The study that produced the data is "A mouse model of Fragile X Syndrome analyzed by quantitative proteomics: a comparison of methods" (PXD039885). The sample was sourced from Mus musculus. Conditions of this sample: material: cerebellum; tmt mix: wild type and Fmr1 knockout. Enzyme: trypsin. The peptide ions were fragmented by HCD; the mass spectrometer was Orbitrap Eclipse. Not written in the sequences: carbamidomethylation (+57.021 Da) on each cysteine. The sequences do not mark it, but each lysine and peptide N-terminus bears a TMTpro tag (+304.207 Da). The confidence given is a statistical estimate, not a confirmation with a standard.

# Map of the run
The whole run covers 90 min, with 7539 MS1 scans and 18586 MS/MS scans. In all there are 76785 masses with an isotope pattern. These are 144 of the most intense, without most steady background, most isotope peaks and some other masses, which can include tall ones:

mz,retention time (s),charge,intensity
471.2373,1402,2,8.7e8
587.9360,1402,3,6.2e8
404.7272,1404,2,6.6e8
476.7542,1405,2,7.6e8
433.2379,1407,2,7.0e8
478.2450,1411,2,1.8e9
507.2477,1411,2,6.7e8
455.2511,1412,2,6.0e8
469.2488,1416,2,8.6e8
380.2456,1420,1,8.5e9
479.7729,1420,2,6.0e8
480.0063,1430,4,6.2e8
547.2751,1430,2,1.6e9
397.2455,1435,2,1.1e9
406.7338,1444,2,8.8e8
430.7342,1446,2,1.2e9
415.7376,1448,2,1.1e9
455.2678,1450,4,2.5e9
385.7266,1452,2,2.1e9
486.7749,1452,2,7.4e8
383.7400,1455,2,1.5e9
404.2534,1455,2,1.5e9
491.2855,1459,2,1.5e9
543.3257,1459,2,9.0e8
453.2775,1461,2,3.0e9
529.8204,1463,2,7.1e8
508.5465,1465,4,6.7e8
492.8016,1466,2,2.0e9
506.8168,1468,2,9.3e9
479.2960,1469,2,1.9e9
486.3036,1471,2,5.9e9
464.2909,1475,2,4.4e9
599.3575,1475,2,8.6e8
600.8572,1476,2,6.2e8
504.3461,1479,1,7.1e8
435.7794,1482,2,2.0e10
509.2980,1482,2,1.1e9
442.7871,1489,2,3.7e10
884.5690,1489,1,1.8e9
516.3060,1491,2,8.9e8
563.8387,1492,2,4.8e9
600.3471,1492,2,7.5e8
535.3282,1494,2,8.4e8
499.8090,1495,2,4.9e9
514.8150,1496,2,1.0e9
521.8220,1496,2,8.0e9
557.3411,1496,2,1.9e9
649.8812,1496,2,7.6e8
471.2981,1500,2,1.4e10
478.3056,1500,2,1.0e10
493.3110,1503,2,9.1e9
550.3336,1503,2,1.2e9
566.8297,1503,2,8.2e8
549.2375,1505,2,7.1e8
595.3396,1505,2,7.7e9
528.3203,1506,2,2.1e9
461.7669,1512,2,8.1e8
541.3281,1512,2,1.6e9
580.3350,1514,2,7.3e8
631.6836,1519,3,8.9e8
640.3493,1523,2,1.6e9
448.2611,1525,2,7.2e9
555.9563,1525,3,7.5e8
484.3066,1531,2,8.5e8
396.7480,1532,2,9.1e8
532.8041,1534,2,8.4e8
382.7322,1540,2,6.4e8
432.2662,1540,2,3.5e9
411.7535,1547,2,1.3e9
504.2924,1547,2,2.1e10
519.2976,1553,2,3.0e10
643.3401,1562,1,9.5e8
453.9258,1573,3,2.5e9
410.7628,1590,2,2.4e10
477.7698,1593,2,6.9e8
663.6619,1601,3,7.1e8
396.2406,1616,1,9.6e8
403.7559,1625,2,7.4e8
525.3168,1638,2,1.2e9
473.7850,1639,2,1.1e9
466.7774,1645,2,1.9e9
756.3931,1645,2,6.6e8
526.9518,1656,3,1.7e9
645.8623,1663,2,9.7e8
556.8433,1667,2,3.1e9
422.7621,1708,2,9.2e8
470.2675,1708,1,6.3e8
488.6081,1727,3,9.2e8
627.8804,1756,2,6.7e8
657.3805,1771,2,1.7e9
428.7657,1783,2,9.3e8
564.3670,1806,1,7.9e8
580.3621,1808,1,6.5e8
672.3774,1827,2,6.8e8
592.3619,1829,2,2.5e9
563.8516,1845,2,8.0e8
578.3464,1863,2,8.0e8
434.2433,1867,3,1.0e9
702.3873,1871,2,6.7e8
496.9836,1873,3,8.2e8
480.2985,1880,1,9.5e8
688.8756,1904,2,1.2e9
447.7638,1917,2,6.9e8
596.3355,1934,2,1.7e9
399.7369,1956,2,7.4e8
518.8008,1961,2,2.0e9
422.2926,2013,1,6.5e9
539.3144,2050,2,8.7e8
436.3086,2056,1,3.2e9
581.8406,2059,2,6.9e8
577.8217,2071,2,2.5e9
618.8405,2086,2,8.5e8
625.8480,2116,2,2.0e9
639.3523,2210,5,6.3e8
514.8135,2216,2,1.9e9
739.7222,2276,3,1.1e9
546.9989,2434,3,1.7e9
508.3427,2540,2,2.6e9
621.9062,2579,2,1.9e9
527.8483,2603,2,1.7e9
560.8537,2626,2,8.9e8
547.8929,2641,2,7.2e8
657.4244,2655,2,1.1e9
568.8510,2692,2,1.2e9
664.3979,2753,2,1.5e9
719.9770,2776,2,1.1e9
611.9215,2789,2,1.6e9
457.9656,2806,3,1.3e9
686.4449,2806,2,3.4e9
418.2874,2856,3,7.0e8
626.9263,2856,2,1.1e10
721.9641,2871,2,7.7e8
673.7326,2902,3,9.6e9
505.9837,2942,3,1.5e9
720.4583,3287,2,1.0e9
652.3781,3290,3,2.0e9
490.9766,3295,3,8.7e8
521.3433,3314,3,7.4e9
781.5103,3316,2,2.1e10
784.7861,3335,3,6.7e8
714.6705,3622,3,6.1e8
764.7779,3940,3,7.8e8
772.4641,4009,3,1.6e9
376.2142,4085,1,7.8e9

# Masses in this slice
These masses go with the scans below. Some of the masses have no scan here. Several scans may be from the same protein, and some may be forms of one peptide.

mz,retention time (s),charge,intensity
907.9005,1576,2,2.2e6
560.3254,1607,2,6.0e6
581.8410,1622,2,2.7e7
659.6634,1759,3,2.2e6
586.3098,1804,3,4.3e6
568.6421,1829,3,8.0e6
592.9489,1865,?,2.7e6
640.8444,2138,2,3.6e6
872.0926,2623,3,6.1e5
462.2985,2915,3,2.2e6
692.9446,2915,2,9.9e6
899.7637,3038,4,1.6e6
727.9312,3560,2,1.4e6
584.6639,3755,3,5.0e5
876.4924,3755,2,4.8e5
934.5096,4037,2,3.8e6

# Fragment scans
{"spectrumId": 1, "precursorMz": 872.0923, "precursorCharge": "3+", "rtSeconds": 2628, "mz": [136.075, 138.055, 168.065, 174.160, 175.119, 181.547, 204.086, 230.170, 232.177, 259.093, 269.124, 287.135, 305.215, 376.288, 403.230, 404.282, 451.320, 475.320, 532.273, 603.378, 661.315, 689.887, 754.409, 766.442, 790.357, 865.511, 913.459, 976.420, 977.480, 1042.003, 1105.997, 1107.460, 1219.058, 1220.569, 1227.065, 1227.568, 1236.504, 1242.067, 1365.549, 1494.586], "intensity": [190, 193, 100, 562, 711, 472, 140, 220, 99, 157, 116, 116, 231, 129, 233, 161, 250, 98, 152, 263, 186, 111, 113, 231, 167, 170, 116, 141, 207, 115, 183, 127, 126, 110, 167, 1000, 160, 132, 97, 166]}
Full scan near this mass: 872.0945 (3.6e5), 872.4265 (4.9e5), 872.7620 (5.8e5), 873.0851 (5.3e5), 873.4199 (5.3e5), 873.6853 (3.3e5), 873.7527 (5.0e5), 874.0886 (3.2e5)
Assigned peaks: 175.119: y1, 403.230: y3, 532.273: y4, 661.315: y5, 790.357: y6, 976.420: y8, 1107.460: y9, 1236.504: y10, 1365.549: y11, 1494.586: y12, 1105.997: y18^2+, 404.282: b1, 475.320: b2, 603.378: b3, 766.442: b4, 865.511: b5, 689.887: b9^2+, 754.409: b10^2+, 977.480: b14^2+, 1042.003: b15^2+, 1220.569: b18^2+, 287.135: y2-17, 376.288: a1, 259.093: internal EE, 136.075: imm Y, 305.215: tag ion
Leading candidate: VAQYVVREEEMGEEEEVER
ID confidence: 99%
Protein: Chromodomain-helicase-DNA-binding protein 4 (Chd4, Q6PDQ2)

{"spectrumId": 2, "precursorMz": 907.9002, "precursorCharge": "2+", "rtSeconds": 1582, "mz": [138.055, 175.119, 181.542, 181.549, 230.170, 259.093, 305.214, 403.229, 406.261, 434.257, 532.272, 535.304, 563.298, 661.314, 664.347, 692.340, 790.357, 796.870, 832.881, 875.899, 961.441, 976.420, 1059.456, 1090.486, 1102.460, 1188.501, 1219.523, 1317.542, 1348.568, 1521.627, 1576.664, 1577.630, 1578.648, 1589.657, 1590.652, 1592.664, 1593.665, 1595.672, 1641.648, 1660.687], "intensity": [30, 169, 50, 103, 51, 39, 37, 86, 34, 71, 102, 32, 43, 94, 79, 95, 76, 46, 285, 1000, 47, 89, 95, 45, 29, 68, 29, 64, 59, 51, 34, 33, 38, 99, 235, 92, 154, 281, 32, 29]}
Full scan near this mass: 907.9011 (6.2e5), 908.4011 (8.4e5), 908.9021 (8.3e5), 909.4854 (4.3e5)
Compared with scan 1, this peptide measures about 799.47 Da lighter. Recurring here: scan 1's y1, y3, y4, y5, y6 and y8.
Assigned peaks: 175.119: y1, 403.229: y3, 532.272: y4, 661.314: y5, 790.357: y6, 976.420: y8, 434.257: b1, 563.298: b2, 692.340: b3, 1059.456: y9-64, 1188.501: y10-64, 1317.542: y11-64, 961.441: b6-64, 1090.486: b7-64, 1219.523: b8-64, 1348.568: b9-64, 406.261: a1, 535.304: a2, 664.347: a3, 875.899: precursor-64^2+, 305.214: tag ion
Leading candidate: EEEM(+15.99)GEEEEVER
ID confidence: 99%
Protein: Chromodomain-helicase-DNA-binding protein 4 (Chd4, Q6PDQ2)

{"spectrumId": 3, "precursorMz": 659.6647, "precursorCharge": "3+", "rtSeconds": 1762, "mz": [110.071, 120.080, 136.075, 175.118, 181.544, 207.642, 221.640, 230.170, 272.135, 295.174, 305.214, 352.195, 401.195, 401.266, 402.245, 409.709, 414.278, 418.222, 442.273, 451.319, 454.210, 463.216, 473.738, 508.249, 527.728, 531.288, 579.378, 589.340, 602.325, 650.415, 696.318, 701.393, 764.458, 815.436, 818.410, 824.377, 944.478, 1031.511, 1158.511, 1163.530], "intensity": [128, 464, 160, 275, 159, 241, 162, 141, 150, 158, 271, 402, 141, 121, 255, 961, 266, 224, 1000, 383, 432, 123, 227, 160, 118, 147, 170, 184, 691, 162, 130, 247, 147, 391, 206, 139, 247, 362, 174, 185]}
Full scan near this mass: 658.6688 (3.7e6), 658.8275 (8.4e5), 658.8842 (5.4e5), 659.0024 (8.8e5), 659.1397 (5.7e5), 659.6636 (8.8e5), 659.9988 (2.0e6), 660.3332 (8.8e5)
Assigned peaks: 175.118: y1, 402.245: y3, 531.288: y4, 602.325: y5, 701.393: y6, 815.436: y7, 944.478: y8, 1031.511: y9, 442.273: b1, 221.640: b1^2+, 589.340: b2, 295.174: b2^2+, 352.195: b3^2+, 818.410: b4, 409.709: b4^2+, 473.738: b5^2+, 272.135: y2-17, 401.195: b4-17^2+, 508.249: b6-18^2+, 414.278: a1, 110.071: imm H, 120.080: imm F, 305.214: tag ion
Leading candidate: HFNDQSENVAEINR
ID confidence: 99%
Protein: Peroxisomal ATPase PEX1 (Pex1, Q5BL07)

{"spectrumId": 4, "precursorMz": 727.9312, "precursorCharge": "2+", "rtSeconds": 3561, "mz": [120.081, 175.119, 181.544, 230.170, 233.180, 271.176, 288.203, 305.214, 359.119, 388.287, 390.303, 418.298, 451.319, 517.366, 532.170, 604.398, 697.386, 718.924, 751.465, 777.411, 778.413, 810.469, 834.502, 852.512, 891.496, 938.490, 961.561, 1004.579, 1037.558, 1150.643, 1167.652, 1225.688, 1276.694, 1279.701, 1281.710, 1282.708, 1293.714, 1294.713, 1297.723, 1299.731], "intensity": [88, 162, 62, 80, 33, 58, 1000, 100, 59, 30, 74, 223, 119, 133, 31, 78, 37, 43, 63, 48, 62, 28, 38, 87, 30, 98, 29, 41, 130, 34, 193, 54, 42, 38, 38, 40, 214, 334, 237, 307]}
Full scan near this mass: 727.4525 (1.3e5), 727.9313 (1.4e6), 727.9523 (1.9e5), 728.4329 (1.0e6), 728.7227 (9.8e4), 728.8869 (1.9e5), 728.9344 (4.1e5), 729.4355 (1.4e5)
Assigned peaks: 175.119: y1, 288.203: y2, 938.490: y8, 1037.558: y9, 418.298: b1, 517.366: b2, 604.398: b3, 751.465: b4, 852.512: b5, 1167.652: b8, 271.176: y2-17, 834.502: b5-18, 390.303: a1, 718.924: precursor-18^2+, 120.081: imm F, 305.214: tag ion
Leading candidate: LVSFTLSDLR
ID confidence: 99%
Protein: E3 ubiquitin-protein ligase HECW2 (Hecw2, Q6I6G8)

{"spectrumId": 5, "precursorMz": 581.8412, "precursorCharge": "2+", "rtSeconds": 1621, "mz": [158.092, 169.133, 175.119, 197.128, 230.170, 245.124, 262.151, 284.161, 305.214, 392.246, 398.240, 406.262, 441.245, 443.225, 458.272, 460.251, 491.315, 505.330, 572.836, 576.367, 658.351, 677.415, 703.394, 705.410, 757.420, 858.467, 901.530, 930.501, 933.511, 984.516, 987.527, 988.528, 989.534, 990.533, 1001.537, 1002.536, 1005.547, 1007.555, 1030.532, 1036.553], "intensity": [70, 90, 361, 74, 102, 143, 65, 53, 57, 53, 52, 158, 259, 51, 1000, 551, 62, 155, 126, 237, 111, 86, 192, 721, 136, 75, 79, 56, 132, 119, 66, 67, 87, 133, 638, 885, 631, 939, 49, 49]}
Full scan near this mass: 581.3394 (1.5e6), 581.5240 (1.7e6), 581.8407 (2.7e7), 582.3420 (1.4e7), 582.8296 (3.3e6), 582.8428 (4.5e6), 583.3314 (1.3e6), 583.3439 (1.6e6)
Assigned peaks: 175.119: y1, 262.151: y2, 458.272: y4, 658.351: y6, 757.420: y7, 406.262: b1, 505.330: b2, 576.367: b3, 705.410: b4, 901.530: b6, 158.092: y1-17, 245.124: y2-17, 441.245: y4-17, 677.415: a4, 572.836: precursor-18^2+, 169.133: internal PV-28, 197.128: internal PV, 284.161: internal PVS, 305.214: tag ion
Leading candidate: TVAEPVSR
ID confidence: 99%
Protein: Huntingtin (Htt, P42859)

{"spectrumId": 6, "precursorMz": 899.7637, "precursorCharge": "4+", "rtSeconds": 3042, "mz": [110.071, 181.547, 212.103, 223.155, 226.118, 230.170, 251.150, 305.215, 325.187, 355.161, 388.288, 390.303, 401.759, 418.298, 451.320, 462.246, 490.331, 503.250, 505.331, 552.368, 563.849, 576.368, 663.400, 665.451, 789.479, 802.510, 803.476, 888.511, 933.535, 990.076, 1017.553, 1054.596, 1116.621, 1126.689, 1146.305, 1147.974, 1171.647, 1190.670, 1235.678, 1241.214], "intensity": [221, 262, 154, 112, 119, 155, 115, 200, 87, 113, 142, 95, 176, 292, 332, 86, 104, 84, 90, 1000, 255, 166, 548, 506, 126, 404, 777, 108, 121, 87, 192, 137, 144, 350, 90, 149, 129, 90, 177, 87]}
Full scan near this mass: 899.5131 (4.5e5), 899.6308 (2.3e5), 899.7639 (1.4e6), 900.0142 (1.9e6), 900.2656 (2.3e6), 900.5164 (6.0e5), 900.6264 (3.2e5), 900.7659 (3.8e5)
Assigned peaks: 451.320: y1, 552.368: y2, 665.451: y3, 802.510: y4, 401.759: y4^2+, 1126.689: y7, 563.849: y7^2+, 418.298: b1, 505.331: b2, 576.368: b3, 663.400: b4, 888.511: b6, 1017.553: b7, 1116.621: b8, 803.476: b10^2+, 933.535: b12^2+, 990.076: b13^2+, 1054.596: b14^2+, 1171.647: b16^2+, 1235.678: b17^2+, 390.303: a1, 212.103: internal PN, 223.155: internal LH-28, 226.118: internal PQ, 251.150: internal LH, 325.187: internal PNL, 355.161: internal PQE, 462.246: internal PNLH, 490.331: internal GK, 503.250: internal PYLE, 110.071: imm H, 305.215: tag ion
Leading candidate: LSASPQEVGKPYLESFQPNLHITK
ID confidence: 99%
Protein: Reticulon-4 (Rtn4, Q99P72)

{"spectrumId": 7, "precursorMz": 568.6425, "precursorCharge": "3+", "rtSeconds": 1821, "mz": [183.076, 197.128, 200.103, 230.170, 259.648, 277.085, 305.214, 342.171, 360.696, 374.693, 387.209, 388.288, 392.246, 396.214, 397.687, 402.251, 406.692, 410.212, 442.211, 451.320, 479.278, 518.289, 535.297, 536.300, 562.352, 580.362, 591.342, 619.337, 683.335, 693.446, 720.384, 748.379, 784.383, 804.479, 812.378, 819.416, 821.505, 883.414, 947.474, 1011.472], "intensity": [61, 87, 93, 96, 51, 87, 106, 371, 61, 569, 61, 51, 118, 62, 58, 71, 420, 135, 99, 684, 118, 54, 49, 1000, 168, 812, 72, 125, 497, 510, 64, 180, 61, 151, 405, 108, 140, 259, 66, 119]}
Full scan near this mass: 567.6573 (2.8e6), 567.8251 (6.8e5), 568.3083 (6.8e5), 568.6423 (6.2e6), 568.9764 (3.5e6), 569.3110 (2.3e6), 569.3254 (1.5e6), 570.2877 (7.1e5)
Assigned peaks: 451.320: y1, 580.362: y2, 693.446: y3, 821.505: y4, 392.246: b1, 479.278: b2, 536.300: b3, 683.335: b4, 812.378: b5, 883.414: b6, 1011.472: b7, 562.352: y2-18, 804.479: y4-17, 402.251: y4-18^2+, 518.289: b3-18, 619.337: b4-64, 748.379: b5-64, 819.416: b6-64, 947.474: b7-64, 784.383: a5, 200.103: internal AQ, 277.085: internal M(+15.99)E, 305.214: tag ion
Leading candidate: SSGM(+15.99)EAQLEK
ID confidence: 99%
Protein: Cortactin-binding protein 2 (Cttnbp2, B9EJA2)

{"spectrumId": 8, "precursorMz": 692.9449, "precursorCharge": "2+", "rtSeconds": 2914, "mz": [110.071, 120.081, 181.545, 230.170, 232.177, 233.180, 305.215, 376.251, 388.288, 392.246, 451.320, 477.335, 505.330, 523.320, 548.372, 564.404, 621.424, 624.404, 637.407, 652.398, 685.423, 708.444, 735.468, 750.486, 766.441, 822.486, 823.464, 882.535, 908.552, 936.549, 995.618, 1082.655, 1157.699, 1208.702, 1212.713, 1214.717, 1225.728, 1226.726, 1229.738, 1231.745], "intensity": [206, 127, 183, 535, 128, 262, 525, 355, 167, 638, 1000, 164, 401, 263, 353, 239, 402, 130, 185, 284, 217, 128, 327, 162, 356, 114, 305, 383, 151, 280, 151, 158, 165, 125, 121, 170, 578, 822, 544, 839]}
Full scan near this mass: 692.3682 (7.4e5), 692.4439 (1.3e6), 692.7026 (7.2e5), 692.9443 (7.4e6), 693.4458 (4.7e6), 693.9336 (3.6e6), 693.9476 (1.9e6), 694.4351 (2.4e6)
Assigned peaks: 451.320: y1, 564.404: y2, 376.251: b1, 523.320: b2, 120.081: imm F, 305.215: tag ion
Leading candidate: AFIANLK
ID confidence: 95%
Protein: Huntingtin (Htt, P42859)

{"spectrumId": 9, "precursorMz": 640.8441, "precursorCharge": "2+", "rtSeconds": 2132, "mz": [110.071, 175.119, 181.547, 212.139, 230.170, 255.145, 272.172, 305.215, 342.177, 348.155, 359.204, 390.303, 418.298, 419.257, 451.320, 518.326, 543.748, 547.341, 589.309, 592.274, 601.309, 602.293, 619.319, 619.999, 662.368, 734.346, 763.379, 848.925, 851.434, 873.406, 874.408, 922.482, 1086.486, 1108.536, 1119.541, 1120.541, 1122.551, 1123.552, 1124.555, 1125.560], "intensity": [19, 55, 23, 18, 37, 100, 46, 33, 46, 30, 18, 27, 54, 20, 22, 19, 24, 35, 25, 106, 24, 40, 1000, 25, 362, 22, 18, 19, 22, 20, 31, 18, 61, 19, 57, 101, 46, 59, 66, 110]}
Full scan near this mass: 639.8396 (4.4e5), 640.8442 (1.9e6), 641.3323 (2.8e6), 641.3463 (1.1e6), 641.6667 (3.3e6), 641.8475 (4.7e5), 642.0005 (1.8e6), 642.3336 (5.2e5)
Assigned peaks: 175.119: y1, 272.172: y2, 359.204: y3, 619.319: y5, 734.346: y6, 418.298: b1, 547.341: b2, 662.368: b3, 922.482: b5, 255.145: y2-17, 342.177: y3-17, 601.309: y5-18, 602.293: y5-17, 390.303: a1, 348.155: internal PYS, 305.215: tag ion
Leading candidate: IEDPYSPR
ID confidence: 99%
Protein: Laminin subunit beta-1 (Lamb1, P02469)

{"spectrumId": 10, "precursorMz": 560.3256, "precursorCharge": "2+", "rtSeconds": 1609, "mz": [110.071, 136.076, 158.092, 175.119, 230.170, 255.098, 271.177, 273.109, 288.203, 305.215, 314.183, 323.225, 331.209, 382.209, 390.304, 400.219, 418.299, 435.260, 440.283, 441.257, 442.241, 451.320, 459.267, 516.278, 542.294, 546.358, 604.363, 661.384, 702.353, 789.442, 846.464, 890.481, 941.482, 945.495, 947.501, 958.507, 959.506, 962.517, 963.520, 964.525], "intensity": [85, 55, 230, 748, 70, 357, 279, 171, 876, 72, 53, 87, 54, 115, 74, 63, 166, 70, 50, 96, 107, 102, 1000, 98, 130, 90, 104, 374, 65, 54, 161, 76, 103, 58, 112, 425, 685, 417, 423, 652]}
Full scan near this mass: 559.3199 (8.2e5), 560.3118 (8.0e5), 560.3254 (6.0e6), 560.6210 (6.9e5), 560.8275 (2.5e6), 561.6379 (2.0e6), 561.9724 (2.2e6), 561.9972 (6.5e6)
Assigned peaks: 175.119: y1, 331.209: y3, 459.267: y4, 702.353: y6, 418.299: b1, 546.358: b2, 661.384: b3, 789.442: b4, 846.464: b5, 158.092: y1-17, 314.183: y3-17, 441.257: y4-18, 442.241: y4-17, 390.304: a1, 305.215: tag ion
Leading candidate: IQDQGVR
ID confidence: 99%
Protein: Zinc finger protein ZPR1 (Zpr1, Q62384)

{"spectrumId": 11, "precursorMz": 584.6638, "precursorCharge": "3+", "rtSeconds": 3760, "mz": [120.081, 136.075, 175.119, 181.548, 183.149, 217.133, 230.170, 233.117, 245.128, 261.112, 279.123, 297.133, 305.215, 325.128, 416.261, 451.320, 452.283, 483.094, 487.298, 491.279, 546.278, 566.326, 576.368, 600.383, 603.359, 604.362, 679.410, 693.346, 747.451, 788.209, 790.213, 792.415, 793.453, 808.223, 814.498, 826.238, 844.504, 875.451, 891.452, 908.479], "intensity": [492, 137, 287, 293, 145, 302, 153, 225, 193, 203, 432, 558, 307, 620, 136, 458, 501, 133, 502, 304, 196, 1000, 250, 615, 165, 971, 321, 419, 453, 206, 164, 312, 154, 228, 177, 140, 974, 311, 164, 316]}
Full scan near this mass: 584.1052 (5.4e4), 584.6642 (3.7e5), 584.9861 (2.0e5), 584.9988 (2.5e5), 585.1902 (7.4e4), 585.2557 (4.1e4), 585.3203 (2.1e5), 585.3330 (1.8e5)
Assigned peaks: 175.119: y1, 416.261: y3, 487.298: y4, 600.383: y5, 747.451: y6, 844.504: y7, 452.283: b1, 566.326: b2, 679.410: b3, 793.453: b4, 908.479: b5, 891.452: b5-17, 217.133: internal PF-28, 245.128: internal PF, 120.081: imm F, 305.215: tag ion
Leading candidate: FNLNDPFLALQR
ID confidence: 99%
Protein: Cortactin-binding protein 2 (Cttnbp2, B9EJA2)

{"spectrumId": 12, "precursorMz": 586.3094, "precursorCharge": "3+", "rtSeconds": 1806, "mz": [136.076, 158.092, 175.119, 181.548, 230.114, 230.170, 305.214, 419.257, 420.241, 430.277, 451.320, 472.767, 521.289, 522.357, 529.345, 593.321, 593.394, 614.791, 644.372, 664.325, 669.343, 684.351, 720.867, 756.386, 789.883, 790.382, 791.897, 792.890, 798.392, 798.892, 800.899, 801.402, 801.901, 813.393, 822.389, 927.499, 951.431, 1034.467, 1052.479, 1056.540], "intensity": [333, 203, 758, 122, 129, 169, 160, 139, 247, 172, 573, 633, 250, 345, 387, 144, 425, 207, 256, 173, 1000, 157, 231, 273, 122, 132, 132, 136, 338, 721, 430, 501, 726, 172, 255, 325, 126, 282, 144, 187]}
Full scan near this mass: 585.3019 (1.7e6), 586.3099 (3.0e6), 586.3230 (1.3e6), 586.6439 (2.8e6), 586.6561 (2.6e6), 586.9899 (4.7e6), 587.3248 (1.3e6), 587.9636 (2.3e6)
Assigned peaks: 175.119: y1, 430.277: y4, 529.345: y5, 644.372: y6, 472.767: y9^2+, 669.343: y12^2+, 420.241: b1, 521.289: b2, 684.351: b3, 813.393: b4, 614.791: b8^2+, 664.325: b9^2+, 720.867: b10^2+, 756.386: b11^2+, 791.897: b12^2+, 158.092: y1-17, 927.499: y9-17, 1056.540: y10-17, 136.076: imm Y, 305.214: tag ion
Leading candidate: DTYEGSRDVLAAR
ID confidence: 99%
Protein: Reticulon-4 (Rtn4, Q99P72)
Probably co-isolated: NSSNDETIAAK (3+, m/z 586.66): 451.320: y1, 522.357: y2, 593.321: b3, 593.394: y3, 822.389: b5, 951.431: b6, 1052.479: b7

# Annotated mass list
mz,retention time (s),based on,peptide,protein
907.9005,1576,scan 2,EEEM(+15.99)GEEEEVER,Chd4
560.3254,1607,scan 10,IQDQGVR,Zpr1
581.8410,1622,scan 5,TVAEPVSR,Htt
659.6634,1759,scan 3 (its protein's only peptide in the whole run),HFNDQSENVAEINR,Pex1 (rests on one peptide)
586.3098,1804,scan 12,DTYEGSRDVLAAR,Rtn4
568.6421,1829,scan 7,SSGM(+15.99)EAQLEK,Cttnbp2
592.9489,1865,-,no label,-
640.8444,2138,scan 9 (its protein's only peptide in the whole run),IEDPYSPR,Lamb1 (rests on one peptide)
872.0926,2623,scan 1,VAQYVVREEEMGEEEEVER,Chd4
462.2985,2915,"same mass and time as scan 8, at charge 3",AFIANLK,Htt
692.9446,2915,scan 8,AFIANLK,Htt
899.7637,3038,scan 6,LSASPQEVGKPYLESFQPNLHITK,Rtn4
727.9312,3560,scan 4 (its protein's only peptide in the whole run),LVSFTLSDLR,Hecw2 (rests on one peptide)
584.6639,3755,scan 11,FNLNDPFLALQR,Cttnbp2
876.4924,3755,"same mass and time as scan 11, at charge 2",FNLNDPFLALQR,Cttnbp2
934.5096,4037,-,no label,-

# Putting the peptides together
- Scans 1 and 2: 2 peptides of Chromodomain-helicase-DNA-binding protein 4 (Chd4, Q6PDQ2). These scans cover residues 1275-1293 of its 1915 residues.
- Scans 5 and 8: 2 peptides of Huntingtin (Htt, P42859). These scans cover residues 233-239 and 2735-2742 of its 3119 residues.
- Scans 6 and 12: 2 peptides of Reticulon-4 (Rtn4, Q99P72). These scans cover residues 381-393 and 765-788 of its 1162 residues.
- Scans 7 and 11: 2 peptides of Cortactin-binding protein 2 (Cttnbp2, B9EJA2). These scans cover residues 78-89 and 219-228 of its 1648 residues.